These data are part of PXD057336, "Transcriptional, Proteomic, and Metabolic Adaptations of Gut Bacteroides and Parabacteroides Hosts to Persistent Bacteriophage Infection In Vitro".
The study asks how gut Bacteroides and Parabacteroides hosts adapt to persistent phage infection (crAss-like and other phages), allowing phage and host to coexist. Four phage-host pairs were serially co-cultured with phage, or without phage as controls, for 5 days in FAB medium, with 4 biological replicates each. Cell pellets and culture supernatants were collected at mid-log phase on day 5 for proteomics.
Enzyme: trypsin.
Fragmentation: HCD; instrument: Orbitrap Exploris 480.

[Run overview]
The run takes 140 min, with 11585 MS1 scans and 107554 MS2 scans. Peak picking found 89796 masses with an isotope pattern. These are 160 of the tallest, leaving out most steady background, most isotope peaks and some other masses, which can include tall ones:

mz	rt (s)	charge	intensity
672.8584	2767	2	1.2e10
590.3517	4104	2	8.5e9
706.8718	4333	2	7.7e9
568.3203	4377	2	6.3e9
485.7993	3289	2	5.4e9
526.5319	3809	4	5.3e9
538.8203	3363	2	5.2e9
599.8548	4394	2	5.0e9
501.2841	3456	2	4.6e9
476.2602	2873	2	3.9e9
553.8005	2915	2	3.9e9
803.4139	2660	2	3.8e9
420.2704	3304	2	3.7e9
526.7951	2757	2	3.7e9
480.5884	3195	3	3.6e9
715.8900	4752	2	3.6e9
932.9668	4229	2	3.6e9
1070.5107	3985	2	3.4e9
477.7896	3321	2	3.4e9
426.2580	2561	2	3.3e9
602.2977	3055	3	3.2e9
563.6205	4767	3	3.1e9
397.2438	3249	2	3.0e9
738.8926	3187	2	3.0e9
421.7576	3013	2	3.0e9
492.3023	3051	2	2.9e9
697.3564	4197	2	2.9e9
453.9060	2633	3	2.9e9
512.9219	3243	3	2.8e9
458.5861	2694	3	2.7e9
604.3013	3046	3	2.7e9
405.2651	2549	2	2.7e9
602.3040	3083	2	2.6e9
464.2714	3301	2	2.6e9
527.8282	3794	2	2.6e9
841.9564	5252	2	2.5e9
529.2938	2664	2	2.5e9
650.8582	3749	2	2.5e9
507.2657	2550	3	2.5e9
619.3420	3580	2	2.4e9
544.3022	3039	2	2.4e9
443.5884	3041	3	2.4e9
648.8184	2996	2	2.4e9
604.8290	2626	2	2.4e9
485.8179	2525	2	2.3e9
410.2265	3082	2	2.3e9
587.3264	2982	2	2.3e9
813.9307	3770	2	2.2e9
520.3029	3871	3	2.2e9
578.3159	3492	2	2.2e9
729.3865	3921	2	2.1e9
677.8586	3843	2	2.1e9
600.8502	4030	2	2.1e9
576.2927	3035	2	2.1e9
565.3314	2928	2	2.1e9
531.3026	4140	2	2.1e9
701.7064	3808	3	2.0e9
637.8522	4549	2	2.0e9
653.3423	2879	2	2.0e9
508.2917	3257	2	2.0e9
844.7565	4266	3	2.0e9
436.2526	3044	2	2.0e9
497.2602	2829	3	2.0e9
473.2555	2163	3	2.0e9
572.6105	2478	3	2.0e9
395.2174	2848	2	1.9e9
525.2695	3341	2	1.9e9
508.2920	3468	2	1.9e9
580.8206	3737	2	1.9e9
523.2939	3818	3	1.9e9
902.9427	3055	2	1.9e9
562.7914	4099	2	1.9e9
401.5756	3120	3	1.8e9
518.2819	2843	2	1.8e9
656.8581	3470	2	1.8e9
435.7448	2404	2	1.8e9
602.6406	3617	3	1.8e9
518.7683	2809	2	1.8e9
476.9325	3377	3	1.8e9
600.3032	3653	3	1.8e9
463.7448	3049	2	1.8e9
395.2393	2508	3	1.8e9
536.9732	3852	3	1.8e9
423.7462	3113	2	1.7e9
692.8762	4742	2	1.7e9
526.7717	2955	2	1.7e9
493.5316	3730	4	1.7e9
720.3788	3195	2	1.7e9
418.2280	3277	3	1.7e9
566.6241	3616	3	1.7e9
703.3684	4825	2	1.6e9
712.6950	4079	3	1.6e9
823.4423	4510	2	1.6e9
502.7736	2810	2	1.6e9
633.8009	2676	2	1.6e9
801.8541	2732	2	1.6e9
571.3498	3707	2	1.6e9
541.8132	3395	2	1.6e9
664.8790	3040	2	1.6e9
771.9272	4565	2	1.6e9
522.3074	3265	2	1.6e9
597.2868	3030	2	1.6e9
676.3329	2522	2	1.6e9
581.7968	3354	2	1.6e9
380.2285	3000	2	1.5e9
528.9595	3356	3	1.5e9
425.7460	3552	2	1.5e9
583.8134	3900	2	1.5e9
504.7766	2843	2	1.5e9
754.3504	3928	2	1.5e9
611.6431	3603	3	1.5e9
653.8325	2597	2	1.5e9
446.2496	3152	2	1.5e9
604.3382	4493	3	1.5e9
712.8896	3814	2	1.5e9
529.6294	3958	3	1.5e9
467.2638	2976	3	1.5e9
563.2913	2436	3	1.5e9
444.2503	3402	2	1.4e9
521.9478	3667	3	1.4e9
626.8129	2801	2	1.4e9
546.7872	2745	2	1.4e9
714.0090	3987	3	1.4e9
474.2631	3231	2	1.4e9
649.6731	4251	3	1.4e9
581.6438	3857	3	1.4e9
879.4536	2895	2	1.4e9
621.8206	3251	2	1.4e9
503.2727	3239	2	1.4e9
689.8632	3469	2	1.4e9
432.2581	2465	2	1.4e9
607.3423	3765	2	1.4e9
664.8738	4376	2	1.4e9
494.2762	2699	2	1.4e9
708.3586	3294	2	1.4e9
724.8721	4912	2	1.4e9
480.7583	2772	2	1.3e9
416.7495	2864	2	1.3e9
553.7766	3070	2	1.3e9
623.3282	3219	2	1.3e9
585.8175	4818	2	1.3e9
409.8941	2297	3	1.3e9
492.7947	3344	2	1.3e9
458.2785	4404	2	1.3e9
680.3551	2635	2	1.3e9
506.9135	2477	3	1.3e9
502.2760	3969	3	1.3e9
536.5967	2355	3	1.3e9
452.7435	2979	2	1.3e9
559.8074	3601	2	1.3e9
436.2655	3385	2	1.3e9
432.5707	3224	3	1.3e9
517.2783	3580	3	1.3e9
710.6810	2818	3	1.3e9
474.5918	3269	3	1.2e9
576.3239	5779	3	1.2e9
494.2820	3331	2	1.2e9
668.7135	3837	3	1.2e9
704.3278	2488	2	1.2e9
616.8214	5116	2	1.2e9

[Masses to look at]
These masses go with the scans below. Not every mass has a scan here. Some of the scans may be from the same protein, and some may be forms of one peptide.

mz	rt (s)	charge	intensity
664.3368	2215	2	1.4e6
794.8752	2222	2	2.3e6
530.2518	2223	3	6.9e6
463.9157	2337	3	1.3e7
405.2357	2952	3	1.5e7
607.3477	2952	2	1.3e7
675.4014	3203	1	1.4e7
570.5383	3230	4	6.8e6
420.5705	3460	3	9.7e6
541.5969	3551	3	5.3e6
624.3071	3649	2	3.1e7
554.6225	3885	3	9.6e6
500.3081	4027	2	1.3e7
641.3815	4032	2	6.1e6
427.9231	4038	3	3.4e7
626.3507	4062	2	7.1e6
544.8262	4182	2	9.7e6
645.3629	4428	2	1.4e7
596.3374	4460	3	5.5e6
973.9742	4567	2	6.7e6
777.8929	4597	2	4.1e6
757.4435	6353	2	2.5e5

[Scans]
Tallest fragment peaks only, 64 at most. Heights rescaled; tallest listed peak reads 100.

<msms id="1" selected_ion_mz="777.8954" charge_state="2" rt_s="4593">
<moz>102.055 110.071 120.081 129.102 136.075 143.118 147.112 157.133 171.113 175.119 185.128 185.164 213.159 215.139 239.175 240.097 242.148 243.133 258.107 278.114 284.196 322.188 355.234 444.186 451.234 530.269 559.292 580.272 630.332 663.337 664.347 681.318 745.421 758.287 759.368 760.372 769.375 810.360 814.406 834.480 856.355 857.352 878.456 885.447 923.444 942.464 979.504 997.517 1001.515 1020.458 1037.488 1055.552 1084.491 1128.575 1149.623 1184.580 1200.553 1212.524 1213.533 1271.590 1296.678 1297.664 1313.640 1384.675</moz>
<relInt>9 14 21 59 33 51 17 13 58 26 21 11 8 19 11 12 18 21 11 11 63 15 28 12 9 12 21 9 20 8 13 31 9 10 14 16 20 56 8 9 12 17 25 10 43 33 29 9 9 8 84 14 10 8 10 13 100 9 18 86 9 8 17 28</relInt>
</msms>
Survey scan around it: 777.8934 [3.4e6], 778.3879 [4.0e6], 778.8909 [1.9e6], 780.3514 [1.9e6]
Likeliest peptide: AVIAYNLETEEFR [near certain]
Protein: Type II toxin-antitoxin system HipA family toxin (DWX27_23595, A0A3E4KWY9, Bacteroides intestinalis)
Ions assigned: 102.055 imm. E, 120.081 imm. F, 136.075 imm. Y, 143.118 a2, 157.133 int(IA-CO), 171.113 b2, 175.119 y1, 185.128 int(IA), 185.164 int(VI-CO), 213.159 int(VI), 278.114 int(YN), 284.196 b3, 322.188 y2, 355.234 b4, 451.234 y3, 580.272 y4, 681.318 y5, 745.421 b7, 769.375 precursor-NH3++, 810.360 y6, 923.444 y7, 1020.458 y8-NH3, 1037.488 y8, 1200.553 y9, 1271.590 y10, 1384.675 y11
Likely also present: IEEELGANAVYGYK, charge 2, m/z 778.38; its peaks: 147.112 y1, 243.133 b2, 814.406 y7, 885.447 y8, 942.464 y9, 1055.552 y10, 1313.640 y12

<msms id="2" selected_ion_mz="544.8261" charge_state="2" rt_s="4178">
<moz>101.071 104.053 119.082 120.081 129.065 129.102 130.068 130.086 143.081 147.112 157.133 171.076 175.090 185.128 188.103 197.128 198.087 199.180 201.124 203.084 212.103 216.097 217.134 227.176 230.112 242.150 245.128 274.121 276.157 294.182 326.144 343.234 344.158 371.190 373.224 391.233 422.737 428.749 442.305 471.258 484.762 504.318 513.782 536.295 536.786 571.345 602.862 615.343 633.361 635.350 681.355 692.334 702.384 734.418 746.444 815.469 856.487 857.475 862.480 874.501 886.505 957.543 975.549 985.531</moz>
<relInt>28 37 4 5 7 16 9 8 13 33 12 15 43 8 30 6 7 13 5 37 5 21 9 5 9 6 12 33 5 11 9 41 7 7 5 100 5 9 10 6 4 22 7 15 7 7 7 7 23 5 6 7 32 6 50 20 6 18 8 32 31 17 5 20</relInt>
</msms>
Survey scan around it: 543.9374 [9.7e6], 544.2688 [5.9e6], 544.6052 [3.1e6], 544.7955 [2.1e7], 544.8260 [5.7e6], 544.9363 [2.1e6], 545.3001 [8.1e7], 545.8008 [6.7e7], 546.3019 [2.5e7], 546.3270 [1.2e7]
Likeliest peptide: ILQVFNAVGK [very likely]
Protein: Type II toxin-antitoxin system HipA family toxin (DWX27_23595, A0A3E4KWY9, Bacteroides intestinalis)
Ions assigned: 101.071 imm. Q, 120.081 imm. F, 129.102 y1-H2O, 130.086 y1-NH3, 147.112 y1, 199.180 a2, 227.176 b2, 471.258 y5-NH3, 635.350 y6, 734.418 y7, 862.480 y8, 975.549 y9
Likely also present: MAALMEVPVK, charge 2, m/z 544.80; its peaks: 203.084 b2, 274.121 b3, 343.234 y3, 442.305 y4, 571.345 y5, 702.384 y6, 815.469 y7, 886.505 y8, 957.543 y9

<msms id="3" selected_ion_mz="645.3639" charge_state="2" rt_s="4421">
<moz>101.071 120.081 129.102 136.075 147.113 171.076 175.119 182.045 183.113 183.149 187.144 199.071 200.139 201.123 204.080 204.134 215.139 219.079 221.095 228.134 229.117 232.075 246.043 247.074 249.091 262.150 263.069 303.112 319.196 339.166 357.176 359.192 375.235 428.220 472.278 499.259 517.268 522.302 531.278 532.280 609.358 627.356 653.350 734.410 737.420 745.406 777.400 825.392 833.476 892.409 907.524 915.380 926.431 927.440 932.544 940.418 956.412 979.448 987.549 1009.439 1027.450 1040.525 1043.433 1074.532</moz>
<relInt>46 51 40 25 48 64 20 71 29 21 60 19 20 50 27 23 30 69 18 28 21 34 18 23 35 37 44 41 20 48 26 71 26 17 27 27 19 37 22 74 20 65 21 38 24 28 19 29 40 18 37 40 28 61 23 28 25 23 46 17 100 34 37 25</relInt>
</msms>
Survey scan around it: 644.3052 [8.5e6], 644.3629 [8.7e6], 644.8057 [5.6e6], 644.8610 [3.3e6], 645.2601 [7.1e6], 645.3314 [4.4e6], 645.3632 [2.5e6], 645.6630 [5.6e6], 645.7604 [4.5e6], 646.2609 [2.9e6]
Likeliest peptide: EVQVVYVLPDK picked at isotope +1 [near certain]
Protein: MPT51/MPB51 antigen (BILFYP9_01393, A0A6N2T777, Bacteroides intestinalis)
Ions assigned: 101.071 imm. Q, 129.102 y1-H2O, 136.075 imm. Y, 147.113 y1, 201.123 a2, 229.117 b2, 339.166 b3-H2O, 357.176 b3, 359.192 y3, 472.278 y4, 734.410 y6, 833.476 y7, 932.544 y8

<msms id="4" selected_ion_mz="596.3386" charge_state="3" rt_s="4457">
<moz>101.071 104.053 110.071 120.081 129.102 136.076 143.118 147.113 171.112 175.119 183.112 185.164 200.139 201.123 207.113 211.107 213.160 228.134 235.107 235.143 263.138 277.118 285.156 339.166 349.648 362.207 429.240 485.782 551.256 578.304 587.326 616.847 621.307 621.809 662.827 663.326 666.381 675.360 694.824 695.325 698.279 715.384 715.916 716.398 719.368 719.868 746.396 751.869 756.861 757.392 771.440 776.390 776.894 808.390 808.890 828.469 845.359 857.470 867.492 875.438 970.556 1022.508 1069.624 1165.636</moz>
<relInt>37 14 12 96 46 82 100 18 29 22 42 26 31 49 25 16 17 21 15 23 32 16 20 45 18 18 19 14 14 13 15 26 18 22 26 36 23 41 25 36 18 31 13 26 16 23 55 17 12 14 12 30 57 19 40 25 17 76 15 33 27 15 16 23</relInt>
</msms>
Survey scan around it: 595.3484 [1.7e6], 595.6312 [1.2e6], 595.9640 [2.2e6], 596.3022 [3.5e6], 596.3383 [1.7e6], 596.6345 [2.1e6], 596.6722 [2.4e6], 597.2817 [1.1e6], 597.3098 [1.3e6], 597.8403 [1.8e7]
Likeliest peptide: EVQVVYVLPDKALGEK [very likely]
Protein: MPT51/MPB51 antigen (BILFYP9_01393, A0A6N2T777, Bacteroides intestinalis)
Ions assigned: 101.071 imm. Q, 129.102 y1-H2O, 136.076 imm. Y, 147.113 y1, 201.123 a2, 211.107 b2-H2O, 339.166 b3-H2O, 362.207 int(VVY), 429.240 y8++, 485.782 y9++, 616.847 y11++, 666.381 y12++, 715.916 y13++, 857.470 y8, 970.556 y9, 1069.624 y10
Likely also present: HDANIM[Oxidation]FLIQQANVR, charge 3, m/z 595.97; its peaks: 175.119 y1, 551.256 b5, 587.326 y5, 715.384 y6, 828.469 y7, 845.359 b7

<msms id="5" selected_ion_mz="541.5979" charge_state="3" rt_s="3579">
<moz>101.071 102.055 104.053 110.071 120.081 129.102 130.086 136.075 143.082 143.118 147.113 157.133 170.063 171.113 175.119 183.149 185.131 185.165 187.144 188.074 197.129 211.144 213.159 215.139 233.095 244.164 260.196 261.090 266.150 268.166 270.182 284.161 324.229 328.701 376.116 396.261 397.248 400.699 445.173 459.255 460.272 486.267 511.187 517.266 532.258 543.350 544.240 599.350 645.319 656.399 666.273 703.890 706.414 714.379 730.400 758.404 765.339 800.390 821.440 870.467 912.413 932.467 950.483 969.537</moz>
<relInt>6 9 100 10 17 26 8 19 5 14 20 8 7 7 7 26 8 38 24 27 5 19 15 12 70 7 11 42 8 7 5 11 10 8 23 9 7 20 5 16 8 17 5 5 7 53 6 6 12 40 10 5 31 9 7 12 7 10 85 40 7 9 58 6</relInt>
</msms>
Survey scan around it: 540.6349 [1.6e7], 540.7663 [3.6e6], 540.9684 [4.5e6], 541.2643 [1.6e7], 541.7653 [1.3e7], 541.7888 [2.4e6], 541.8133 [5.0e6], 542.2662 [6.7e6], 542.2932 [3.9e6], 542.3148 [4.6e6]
Likeliest peptide: unassigned
Part of the spectrum fits: MEDYPSVLK, charge 2, m/z 541.26; its peaks: 147.113 y1, 260.196 y2, 261.090 b2, 376.116 b3, 543.350 y5, 706.414 y6, 821.440 y7, 950.483 y8

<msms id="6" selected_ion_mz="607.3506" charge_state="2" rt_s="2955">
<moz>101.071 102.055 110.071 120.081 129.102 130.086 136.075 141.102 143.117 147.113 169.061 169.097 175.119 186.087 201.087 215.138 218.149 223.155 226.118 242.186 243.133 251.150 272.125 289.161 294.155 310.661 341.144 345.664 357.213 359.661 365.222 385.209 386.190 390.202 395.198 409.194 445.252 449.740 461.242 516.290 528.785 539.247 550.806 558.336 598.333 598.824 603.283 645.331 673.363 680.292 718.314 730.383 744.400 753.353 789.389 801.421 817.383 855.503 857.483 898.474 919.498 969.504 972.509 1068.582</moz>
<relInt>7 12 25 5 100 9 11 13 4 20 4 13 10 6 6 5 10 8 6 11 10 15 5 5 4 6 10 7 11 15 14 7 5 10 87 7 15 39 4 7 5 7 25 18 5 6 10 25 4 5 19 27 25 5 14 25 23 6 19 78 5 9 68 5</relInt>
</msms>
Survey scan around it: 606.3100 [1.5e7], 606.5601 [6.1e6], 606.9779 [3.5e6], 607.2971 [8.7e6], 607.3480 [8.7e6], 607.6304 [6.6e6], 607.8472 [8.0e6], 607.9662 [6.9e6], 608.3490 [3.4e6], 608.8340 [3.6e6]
Likeliest peptide: IKDLVELNNR [near certain]
Protein: DNA recombination protein RmuC (rmuC, A0A6N2S3N0, Bacteroides intestinalis)
Ions assigned: 102.055 imm. E, 175.119 y1, 242.186 b2, 289.161 y2, 357.213 b3, 516.290 y4, 550.806 y9++, 645.331 y5, 744.400 y6, 857.483 y7, 972.509 y8

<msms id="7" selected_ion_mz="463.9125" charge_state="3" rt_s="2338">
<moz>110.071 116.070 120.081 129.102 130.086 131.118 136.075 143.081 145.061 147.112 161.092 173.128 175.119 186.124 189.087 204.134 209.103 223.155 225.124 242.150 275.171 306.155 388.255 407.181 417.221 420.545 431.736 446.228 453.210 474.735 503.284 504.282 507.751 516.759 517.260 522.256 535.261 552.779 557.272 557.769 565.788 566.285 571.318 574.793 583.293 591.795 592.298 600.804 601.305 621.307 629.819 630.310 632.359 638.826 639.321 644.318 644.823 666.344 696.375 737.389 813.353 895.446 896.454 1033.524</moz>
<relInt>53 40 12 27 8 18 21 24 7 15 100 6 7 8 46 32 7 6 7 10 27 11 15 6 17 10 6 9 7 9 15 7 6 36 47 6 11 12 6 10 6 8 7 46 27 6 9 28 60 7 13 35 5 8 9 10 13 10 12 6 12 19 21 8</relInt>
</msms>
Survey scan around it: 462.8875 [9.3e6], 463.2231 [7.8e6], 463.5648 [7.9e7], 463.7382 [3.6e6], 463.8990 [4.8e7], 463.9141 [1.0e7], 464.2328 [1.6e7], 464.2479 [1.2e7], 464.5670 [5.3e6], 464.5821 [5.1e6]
Likeliest peptide: IQSLDHIHEAAR [near certain]
Protein: tRNA threonylcarbamoyladenosine biosynthesis protein TsaE (DW712_19620, A0A412P8K7, Bacteroides intestinalis)
Ions assigned: 110.071 imm. H, 175.119 y1, 225.124 b2-NH3, 242.150 b2, 417.221 y7++, 446.228 y4, 453.210 int(SLDH), 474.735 y8++, 565.788 y10-H2O++, 566.285 y10-NH3++, 574.793 y10++, 583.293 y5, 629.819 y11-H2O++, 630.310 y11-NH3++, 638.826 y11++, 696.375 y6
Likely also present: TSPAHGTAYDIAGK, charge 3, m/z 463.56; its peaks: 147.112 y1, 189.087 b2, 204.134 y2, 275.171 y3, 388.255 y4, 503.284 y5, 666.344 y6, 895.446 y9

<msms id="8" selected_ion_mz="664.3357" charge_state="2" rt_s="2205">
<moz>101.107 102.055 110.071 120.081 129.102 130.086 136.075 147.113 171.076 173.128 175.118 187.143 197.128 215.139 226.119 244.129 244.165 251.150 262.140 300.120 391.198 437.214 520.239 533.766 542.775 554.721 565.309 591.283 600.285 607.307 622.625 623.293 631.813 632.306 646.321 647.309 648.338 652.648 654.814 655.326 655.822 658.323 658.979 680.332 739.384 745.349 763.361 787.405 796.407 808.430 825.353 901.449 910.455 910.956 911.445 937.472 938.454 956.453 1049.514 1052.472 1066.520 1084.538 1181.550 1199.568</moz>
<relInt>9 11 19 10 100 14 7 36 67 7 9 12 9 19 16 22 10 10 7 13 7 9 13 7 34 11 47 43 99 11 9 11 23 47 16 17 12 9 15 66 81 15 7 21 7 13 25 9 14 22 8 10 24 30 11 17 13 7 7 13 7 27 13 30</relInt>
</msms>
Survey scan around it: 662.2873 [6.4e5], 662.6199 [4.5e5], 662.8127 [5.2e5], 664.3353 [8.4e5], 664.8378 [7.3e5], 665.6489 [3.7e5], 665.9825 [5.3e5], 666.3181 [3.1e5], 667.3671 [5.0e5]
Likeliest peptide: KYGNPSYQKDK [toss-up]
Protein: Lipoprotein (KHY35_19715, A0A943HTA9, Bacteroides thetaiotaomicron), if the peptide is right
Ions assigned: 101.107 a1, 129.102 y1-H2O, 130.086 y1-NH3, 136.075 imm. Y, 147.113 y1, 244.129 y2-H2O, 262.140 y2, 533.766 b9++, 591.283 b10++, 600.285 y10++, 647.309 b6, 655.326 precursor-H2O++, 655.822 precursor-NH3++, 938.454 b8, 1049.514 b9-NH3, 1066.520 b9, 1181.550 b10, 1199.568 y10

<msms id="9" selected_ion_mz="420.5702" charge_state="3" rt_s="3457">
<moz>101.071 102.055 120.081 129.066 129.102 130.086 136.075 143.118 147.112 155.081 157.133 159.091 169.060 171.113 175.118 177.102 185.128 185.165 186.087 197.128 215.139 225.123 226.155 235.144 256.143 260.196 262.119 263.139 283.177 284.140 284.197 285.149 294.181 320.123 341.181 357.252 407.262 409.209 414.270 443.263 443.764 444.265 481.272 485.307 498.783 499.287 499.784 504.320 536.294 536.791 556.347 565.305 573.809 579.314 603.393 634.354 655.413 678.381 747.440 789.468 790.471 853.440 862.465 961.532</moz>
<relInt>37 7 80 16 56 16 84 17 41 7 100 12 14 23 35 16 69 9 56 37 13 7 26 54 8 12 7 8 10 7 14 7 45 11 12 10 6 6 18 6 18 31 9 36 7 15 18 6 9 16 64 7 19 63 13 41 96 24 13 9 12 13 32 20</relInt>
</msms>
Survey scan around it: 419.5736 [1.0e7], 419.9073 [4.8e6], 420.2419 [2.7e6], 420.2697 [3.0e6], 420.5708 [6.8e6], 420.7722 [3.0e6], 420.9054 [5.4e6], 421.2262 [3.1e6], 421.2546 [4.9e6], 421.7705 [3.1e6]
Likeliest peptide: LGQVDLPKDFK [near certain]
Protein: Type II toxin-antitoxin system HipA family toxin (DWX27_23595, A0A3E4KWY9, Bacteroides intestinalis)
Ions assigned: 101.071 imm. Q, 120.081 imm. F, 129.102 y1-H2O, 130.086 y1-NH3, 143.118 a2, 147.112 y1, 171.113 b2, 294.181 y2, 341.181 int(PKD), 409.209 y3, 481.272 y8++, 536.294 y9-H2O++, 536.791 y9-NH3++, 573.809 y10++, 634.354 y5, 747.440 y6, 862.465 y7, 961.532 y8
Likely also present: ALVAAGPKL, charge 2, m/z 420.27; its peaks: 185.128 b2, 260.196 y2, 284.197 b3, 357.252 y3, 414.270 y4, 485.307 y5, 556.347 y6, 655.413 y7

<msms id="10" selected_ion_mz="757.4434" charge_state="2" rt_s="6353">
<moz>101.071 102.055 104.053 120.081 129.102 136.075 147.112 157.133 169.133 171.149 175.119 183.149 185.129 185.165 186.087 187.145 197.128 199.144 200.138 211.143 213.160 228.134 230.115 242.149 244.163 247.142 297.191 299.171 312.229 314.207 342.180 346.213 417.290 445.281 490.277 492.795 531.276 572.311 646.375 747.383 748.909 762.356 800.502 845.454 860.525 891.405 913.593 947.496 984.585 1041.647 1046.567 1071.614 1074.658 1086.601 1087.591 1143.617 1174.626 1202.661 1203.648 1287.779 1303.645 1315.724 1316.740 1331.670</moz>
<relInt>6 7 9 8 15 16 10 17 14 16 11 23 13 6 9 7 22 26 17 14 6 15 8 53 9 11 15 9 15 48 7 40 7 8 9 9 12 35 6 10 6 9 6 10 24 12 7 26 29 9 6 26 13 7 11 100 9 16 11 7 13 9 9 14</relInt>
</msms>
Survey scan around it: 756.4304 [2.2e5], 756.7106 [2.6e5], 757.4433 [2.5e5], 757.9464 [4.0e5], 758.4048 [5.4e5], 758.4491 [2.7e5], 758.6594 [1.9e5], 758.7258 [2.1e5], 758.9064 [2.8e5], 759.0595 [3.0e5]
Likeliest peptide: VVLMSPTNLISALR [very likely]
Protein: DNA recombination protein RmuC (rmuC, A0A6N2S3N0, Bacteroides intestinalis)
Ions assigned: 104.053 imm. M, 171.149 a2, 175.119 y1, 199.144 b2, 312.229 b3, 492.795 y9++, 984.585 y9, 1071.614 y10, 1202.661 y11
Likely also present: AIGMPVSIC[Carbamidomethyl]ELIGR, charge 2, m/z 758.40; its peaks: 185.129 b2, 242.149 b3, 747.383 y6, 947.496 y8, 1046.567 y9, 1143.617 y10

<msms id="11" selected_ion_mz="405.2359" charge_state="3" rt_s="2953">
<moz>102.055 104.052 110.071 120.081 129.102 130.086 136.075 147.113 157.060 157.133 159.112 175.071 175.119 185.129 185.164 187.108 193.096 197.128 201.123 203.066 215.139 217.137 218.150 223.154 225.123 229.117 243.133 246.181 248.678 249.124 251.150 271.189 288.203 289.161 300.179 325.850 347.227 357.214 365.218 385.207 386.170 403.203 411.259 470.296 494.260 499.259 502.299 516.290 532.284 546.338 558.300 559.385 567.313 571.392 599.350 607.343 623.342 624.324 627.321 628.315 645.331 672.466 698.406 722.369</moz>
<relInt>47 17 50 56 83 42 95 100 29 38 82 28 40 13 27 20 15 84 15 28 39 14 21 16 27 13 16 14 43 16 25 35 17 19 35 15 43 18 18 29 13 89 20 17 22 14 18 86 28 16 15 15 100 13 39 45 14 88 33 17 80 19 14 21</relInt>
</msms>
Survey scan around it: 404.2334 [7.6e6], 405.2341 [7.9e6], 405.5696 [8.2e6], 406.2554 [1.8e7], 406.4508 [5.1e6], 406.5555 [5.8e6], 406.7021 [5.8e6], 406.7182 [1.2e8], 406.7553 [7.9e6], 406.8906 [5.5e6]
The same neutral mass as scan 6, at another charge and at about the same time. Recurring here: that scan's b3, y1, y2, y4 and y5.
Likeliest peptide: IKDLVELNNR [near certain]
Protein: DNA recombination protein RmuC (rmuC, A0A6N2S3N0, Bacteroides intestinalis)
Ions assigned: 102.055 imm. E, 175.119 y1, 289.161 y2, 357.214 b3, 403.203 y3, 470.296 b4, 499.259 y4-NH3, 516.290 y4, 627.321 y5-H2O, 645.331 y5, 698.406 b6

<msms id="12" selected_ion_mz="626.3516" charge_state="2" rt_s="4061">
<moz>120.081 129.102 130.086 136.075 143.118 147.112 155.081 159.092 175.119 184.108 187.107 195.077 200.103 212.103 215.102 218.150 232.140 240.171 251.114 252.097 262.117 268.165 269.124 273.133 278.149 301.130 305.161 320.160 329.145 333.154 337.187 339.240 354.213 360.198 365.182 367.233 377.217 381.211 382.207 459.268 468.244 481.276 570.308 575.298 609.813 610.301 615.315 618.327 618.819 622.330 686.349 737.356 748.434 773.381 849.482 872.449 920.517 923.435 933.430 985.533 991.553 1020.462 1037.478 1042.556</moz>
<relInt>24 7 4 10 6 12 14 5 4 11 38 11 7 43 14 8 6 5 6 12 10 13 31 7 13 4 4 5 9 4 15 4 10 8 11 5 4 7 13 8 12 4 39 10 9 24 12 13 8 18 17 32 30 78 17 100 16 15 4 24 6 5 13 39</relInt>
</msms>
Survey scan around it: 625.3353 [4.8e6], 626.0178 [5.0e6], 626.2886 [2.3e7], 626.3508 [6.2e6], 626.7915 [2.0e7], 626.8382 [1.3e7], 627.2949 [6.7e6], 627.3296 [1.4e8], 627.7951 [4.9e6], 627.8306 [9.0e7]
Likeliest peptide: no confident match
Part of the spectrum fits: NPGIVSAFSYAK, charge 2, m/z 627.33; its peaks: 147.112 y1, 212.103 b2, 218.150 y2, 269.124 b3, 381.211 y3, 382.207 b4, 468.244 y4, 481.276 b5, 615.315 y5, 686.349 y6, 773.381 y7, 872.449 y8, 985.533 y9, 1042.556 y10

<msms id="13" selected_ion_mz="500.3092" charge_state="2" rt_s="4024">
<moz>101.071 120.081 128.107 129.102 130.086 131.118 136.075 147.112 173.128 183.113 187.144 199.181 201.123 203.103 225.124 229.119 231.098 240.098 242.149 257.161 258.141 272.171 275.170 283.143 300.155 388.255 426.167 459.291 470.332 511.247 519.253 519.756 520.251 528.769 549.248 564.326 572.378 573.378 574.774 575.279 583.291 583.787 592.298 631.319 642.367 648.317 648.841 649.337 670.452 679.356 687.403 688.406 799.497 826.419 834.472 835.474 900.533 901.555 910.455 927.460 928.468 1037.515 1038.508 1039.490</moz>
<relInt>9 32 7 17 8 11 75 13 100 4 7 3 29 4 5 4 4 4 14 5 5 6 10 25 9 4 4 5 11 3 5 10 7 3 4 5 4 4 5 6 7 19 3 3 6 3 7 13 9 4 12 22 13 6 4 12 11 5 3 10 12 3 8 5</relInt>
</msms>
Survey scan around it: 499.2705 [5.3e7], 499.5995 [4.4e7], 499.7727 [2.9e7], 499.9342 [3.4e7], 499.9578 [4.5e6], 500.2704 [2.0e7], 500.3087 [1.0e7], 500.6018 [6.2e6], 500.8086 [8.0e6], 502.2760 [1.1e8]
Likeliest peptide: VTESLPLLK [near certain]
Protein: Type II toxin-antitoxin system HipA family toxin (DWX27_23595, A0A3E4KWY9, Bacteroides intestinalis)
Ions assigned: 129.102 y1-H2O, 130.086 y1-NH3, 147.112 y1, 173.128 a2, 183.113 b2-H2O, 201.123 b2, 470.332 y4, 670.452 y6, 799.497 y7, 900.533 y8
Likely also present: YFDIAIQK, charge 2, m/z 499.27; its peaks: 275.170 y2, 388.255 y3, 426.167 b3, 459.291 y4, 572.378 y5, 687.403 y6, 834.472 y7

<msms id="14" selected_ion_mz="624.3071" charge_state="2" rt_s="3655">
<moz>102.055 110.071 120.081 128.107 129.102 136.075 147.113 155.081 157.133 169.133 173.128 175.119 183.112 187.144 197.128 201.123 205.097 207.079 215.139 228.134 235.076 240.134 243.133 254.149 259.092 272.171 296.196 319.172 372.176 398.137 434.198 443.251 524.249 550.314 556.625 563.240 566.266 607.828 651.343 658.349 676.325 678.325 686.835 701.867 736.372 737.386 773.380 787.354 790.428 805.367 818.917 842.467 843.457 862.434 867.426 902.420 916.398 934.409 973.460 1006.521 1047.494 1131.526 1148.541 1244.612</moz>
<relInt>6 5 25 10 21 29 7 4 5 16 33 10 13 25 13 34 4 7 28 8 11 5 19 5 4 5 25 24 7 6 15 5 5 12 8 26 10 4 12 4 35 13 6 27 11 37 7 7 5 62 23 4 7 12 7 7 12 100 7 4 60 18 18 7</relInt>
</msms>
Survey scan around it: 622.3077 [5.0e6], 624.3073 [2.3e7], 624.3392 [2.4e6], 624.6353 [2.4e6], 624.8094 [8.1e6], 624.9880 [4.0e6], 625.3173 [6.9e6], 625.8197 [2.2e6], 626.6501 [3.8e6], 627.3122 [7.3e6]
Likeliest peptide: VTIEELEDGSR [near certain]
Protein: tRNA threonylcarbamoyladenosine biosynthesis protein TsaE (DW712_19620, A0A412P8K7, Bacteroides intestinalis)
Ions assigned: 102.055 imm. E, 173.128 a2, 175.119 y1, 183.112 b2-H2O, 187.144 int(TI-CO), 197.128 int(TI-H2O), 201.123 b2, 215.139 int(TI), 243.133 int(IE), 259.092 int(EE), 296.196 b3-H2O, 319.172 y3, 372.176 int(IEE), 434.198 y4, 443.251 b4, 524.249 y9++, 563.240 y5, 566.266 y10-NH3++, 676.325 y6, 787.354 y7-H2O, 805.367 y7, 916.398 y8-H2O, 934.409 y8, 1047.494 y9, 1148.541 y10
Likely also present: FGPVVQIGTAEDEEKPR, charge 3, m/z 624.65; its peaks: 205.097 b2, 272.171 y2, 658.349 y5, 773.380 y6, 902.420 y7, 973.460 y8, 1131.526 y10, 1244.612 y11

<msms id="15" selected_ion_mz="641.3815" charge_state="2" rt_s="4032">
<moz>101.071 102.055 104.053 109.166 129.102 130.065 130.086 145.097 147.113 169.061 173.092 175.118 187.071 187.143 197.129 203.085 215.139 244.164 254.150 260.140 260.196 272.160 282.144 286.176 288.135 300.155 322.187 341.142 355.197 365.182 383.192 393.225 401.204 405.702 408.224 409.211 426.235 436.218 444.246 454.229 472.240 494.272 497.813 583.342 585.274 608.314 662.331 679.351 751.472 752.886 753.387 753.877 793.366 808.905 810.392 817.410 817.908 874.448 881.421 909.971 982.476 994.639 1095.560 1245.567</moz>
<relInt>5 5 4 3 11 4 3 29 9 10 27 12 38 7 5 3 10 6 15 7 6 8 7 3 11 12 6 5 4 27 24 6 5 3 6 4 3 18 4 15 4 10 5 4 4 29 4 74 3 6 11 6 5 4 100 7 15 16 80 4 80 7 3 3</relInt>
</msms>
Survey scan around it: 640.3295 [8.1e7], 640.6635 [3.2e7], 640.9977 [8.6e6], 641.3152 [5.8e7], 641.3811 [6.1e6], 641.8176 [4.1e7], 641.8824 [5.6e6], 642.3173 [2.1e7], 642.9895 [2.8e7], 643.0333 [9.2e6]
Likeliest peptide: TWIGIKPELPK [very likely]
Protein: MPT51/MPB51 antigen (BILFYP9_01393, A0A6N2T777, Bacteroides intestinalis)
Ions assigned: 102.055 imm. E, 129.102 y1-H2O, 130.086 y1-NH3, 147.113 y1, 244.164 y2, 260.140 a2, 288.135 b2, 497.813 y9++, 583.342 y5, 994.639 y9
Likely also present: EGLTAMANTAFR, charge 2, m/z 641.31; its peaks: 175.118 y1, 187.071 b2, 300.155 b3, 322.187 y2, 393.225 y3, 401.204 b4, 472.240 b5, 494.272 y4, 608.314 y5, 679.351 y6, 810.392 y7, 982.476 y9, 1095.560 y10

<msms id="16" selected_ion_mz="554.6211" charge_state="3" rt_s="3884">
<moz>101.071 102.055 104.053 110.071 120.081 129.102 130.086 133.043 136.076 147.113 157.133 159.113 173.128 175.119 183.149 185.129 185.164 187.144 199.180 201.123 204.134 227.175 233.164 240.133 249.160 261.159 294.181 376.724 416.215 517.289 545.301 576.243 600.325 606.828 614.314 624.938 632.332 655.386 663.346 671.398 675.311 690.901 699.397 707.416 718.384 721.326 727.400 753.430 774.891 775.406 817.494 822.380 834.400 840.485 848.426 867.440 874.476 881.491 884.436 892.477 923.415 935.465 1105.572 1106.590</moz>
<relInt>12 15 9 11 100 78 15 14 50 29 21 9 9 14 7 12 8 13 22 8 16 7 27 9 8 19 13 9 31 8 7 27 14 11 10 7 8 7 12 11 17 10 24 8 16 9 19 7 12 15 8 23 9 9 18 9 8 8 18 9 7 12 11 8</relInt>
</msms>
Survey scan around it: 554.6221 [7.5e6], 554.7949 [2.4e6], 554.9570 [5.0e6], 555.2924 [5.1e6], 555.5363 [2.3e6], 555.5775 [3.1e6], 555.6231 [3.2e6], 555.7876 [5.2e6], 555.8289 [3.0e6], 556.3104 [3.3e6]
Likeliest peptide: IADEKGIIFVC[Carbamidomethyl]PDGK [near certain]
Protein: MPT51/MPB51 antigen (BILFYP9_01393, A0A6N2T777, Bacteroides intestinalis)
Ions assigned: 102.055 imm. E, 120.081 imm. F, 129.102 y1-H2O, 130.086 y1-NH3, 133.043 imm. C(cam), 147.113 y1, 157.133 a2, 185.129 b2, 204.134 y2, 416.215 y4, 576.243 y5, 614.314 b6, 663.346 b12-H2O++, 675.311 y6, 727.400 b7, 774.891 y14++, 822.380 y7, 840.485 b8, 935.465 y8, 1105.572 y10

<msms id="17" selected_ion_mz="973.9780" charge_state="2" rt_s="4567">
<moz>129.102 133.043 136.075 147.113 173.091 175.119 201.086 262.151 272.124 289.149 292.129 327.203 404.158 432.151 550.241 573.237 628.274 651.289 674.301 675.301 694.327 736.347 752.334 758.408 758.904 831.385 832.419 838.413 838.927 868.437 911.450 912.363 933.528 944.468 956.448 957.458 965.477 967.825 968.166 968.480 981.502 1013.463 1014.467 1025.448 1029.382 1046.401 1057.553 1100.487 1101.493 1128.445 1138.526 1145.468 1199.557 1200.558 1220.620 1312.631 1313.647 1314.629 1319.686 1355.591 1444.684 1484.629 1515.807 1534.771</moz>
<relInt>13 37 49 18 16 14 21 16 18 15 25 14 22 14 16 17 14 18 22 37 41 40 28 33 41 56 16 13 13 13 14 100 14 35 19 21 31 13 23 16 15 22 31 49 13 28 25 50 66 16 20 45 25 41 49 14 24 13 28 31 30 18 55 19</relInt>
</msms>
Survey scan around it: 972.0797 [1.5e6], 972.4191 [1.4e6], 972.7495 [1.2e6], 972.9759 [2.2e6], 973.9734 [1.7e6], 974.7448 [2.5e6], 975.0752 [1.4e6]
Likeliest peptide: AEAC[Carbamidomethyl]PVVYLLHGYGGNAR [near certain]
Protein: MPT51/MPB51 antigen (BILFYP9_01393, A0A6N2T777, Bacteroides intestinalis)
Ions assigned: 133.043 imm. C(cam), 136.075 imm. Y, 173.091 a2, 175.119 y1, 201.086 b2, 272.124 b3, 404.158 a4, 432.151 b4, 628.274 b6, 694.327 y7, 758.408 y14++, 758.904 y14++ isotope, 831.385 y8, 838.413 y15++, 944.468 y9, 965.477 precursor-NH3++, 1057.553 y10, 1220.620 y11, 1319.686 y12, 1515.807 y14

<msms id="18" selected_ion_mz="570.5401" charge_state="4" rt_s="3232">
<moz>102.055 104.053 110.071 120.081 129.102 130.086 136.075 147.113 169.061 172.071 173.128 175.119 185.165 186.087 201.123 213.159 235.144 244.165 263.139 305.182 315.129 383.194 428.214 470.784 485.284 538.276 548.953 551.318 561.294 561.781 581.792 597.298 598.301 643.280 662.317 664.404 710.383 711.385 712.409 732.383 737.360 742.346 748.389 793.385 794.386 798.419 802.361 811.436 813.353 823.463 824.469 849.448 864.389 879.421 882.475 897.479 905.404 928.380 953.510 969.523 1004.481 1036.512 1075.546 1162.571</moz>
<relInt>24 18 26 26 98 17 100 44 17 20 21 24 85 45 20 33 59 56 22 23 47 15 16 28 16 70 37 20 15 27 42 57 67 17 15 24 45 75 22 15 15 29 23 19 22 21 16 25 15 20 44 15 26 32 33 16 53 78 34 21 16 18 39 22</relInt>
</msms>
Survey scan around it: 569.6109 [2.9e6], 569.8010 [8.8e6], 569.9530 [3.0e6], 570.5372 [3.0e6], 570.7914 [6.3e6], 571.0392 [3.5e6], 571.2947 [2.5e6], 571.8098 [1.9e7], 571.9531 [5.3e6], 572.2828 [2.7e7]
Likeliest peptide: VYNDRDAAVISPEDNLTMKK [very likely]
Protein: Type II toxin-antitoxin system HipA family toxin (DWX27_23595, A0A3E4KWY9, Bacteroides intestinalis)
Ions assigned: 102.055 imm. E, 104.053 imm. M, 129.102 y1-H2O, 130.086 y1-NH3, 136.075 imm. Y, 147.113 y1, 235.144 a2, 263.139 b2, 538.276 y9++, 581.792 y10++, 849.448 y7, 905.404 b8, 1004.481 b9, 1075.546 y9, 1162.571 y10
Likely also present: ANELISTYAR, charge 2, m/z 569.30; its peaks: 175.119 y1, 186.087 b2, 315.129 b3, 428.214 b4, 597.298 y5, 710.383 y6, 823.463 y7

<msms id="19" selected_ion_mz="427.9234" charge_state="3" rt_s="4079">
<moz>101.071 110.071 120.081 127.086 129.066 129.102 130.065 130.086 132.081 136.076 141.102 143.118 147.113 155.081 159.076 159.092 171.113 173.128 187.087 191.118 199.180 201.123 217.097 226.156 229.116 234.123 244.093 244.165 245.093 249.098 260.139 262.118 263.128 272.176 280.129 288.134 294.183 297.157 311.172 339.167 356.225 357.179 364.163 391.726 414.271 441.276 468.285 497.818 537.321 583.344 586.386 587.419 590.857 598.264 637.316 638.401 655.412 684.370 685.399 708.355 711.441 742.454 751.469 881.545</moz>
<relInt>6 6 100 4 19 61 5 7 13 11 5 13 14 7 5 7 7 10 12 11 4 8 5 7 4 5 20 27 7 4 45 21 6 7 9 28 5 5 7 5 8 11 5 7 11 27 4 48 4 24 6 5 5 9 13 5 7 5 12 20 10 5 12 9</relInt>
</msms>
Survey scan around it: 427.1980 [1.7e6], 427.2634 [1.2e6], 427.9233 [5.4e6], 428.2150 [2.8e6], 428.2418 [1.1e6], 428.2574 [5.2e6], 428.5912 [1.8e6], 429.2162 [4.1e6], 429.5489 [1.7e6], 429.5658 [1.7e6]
The same neutral mass as scan 15, at another charge. Shared peaks include that scan's b2, y1, y2, y5 and y9++.
Likeliest peptide: TWIGIKPELPK [near certain]
Protein: MPT51/MPB51 antigen (BILFYP9_01393, A0A6N2T777, Bacteroides intestinalis)
Ions assigned: 129.102 y1-H2O, 130.086 y1-NH3, 147.113 y1, 159.092 imm. W, 226.156 y2-H2O, 244.165 y2, 260.139 a2, 288.134 b2, 356.225 y6++, 441.276 y8++, 468.285 y4-H2O, 497.818 y9++, 583.344 y5, 590.857 y10++, 711.441 y6, 881.545 y8

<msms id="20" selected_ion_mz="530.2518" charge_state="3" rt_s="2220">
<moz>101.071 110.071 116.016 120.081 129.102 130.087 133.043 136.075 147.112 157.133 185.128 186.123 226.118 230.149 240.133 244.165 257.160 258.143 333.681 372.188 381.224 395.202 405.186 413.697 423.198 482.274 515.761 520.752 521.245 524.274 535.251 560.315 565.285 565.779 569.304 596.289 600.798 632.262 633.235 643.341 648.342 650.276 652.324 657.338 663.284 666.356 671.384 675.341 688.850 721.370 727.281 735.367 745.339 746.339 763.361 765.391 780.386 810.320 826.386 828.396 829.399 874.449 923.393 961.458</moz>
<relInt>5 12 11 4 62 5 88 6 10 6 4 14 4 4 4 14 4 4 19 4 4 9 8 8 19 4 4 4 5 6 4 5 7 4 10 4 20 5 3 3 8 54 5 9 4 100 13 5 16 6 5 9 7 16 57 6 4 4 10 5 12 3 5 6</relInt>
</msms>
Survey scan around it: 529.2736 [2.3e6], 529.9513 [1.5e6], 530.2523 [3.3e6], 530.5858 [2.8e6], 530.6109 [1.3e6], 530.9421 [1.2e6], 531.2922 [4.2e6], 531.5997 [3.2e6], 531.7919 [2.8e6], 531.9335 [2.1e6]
Likeliest peptide: KQDYDIC[Carbamidomethyl]PSTHPK [near certain]
Protein: Type II toxin-antitoxin system HipA family toxin (DWX27_23595, A0A3E4KWY9, Bacteroides intestinalis)
Ions assigned: 101.071 imm. Q, 110.071 imm. H, 120.081 b2-H2O++, 129.102 y1-H2O, 130.087 y1-NH3, 133.043 imm. C(cam), 136.075 imm. Y, 147.112 y1, 240.133 b2-NH3, 244.165 y2, 257.160 b2, 333.681 y6++, 372.188 b3, 381.224 y3, 405.186 y7-NH3++, 413.697 y7++, 423.198 int(PSTH), 482.274 y4, 535.251 b4, 569.304 y5, 632.262 b5-H2O, 648.342 y6-H2O, 650.276 b5, 666.356 y6, 735.367 a6, 746.339 b6-NH3, 763.361 b6, 826.386 y7, 923.393 b7

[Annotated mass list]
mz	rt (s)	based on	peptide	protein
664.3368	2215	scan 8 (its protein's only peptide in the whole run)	KYGNPSYQKDK (only a guess)	Lipoprotein (A0A943HTA9), if the peptide is right (rests on one peptide)
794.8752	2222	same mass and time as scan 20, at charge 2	KQDYDIC[Carbamidomethyl]PSTHPK	Type II toxin-antitoxin system HipA family toxin (A0A3E4KWY9)
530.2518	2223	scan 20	KQDYDIC[Carbamidomethyl]PSTHPK	Type II toxin-antitoxin system HipA family toxin (A0A3E4KWY9)
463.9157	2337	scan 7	IQSLDHIHEAAR	tRNA threonylcarbamoyladenosine biosynthesis protein TsaE (A0A412P8K7)
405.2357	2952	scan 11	IKDLVELNNR	rmuC
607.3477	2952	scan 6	IKDLVELNNR	rmuC
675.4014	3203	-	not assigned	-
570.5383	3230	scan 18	VYNDRDAAVISPEDNLTMKK	Type II toxin-antitoxin system HipA family toxin (A0A3E4KWY9)
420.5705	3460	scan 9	LGQVDLPKDFK	Type II toxin-antitoxin system HipA family toxin (A0A3E4KWY9)
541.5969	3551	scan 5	not assigned	-
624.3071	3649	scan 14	VTIEELEDGSR	tRNA threonylcarbamoyladenosine biosynthesis protein TsaE (A0A412P8K7)
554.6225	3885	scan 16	IADEKGIIFVC[Carbamidomethyl]PDGK	MPT51/MPB51 antigen (A0A6N2T777)
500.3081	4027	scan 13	VTESLPLLK	Type II toxin-antitoxin system HipA family toxin (A0A3E4KWY9)
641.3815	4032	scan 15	TWIGIKPELPK	MPT51/MPB51 antigen (A0A6N2T777)
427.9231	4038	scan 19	TWIGIKPELPK	MPT51/MPB51 antigen (A0A6N2T777)
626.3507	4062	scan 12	not assigned	-
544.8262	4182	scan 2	ILQVFNAVGK	Type II toxin-antitoxin system HipA family toxin (A0A3E4KWY9)
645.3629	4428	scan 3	EVQVVYVLPDK picked at isotope +1	MPT51/MPB51 antigen (A0A6N2T777)
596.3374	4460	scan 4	EVQVVYVLPDKALGEK	MPT51/MPB51 antigen (A0A6N2T777)
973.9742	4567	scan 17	AEAC[Carbamidomethyl]PVVYLLHGYGGNAR	MPT51/MPB51 antigen (A0A6N2T777)
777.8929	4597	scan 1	AVIAYNLETEEFR	Type II toxin-antitoxin system HipA family toxin (A0A3E4KWY9)
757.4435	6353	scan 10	VVLMSPTNLISALR	rmuC

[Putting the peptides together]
- Scans 1, 2, 9, 13, 18 and 20: 6 peptides of Type II toxin-antitoxin system HipA family toxin (DWX27_23595, A0A3E4KWY9, Bacteroides intestinalis). These scans cover residues 39-51, 98-106, 145-164, 179-202 and 380-389 of its 423 residues.
- Scans 3, 4, 15, 16, 17 and 19: 5 peptides of MPT51/MPB51 antigen (BILFYP9_01393, A0A6N2T777, Bacteroides intestinalis). These scans cover residues 37-96 of its 272 residues.
- Scans 6, 10 and 11: 2 peptides of DNA recombination protein RmuC (rmuC, A0A6N2S3N0, Bacteroides intestinalis). These scans cover residues 160-169 and 334-347 of its 449 residues.
- Scans 7 and 14: 2 peptides of tRNA threonylcarbamoyladenosine biosynthesis protein TsaE (DW712_19620, A0A412P8K7, Bacteroides intestinalis). These scans cover residues 5-16 and 123-133 of its 141 residues.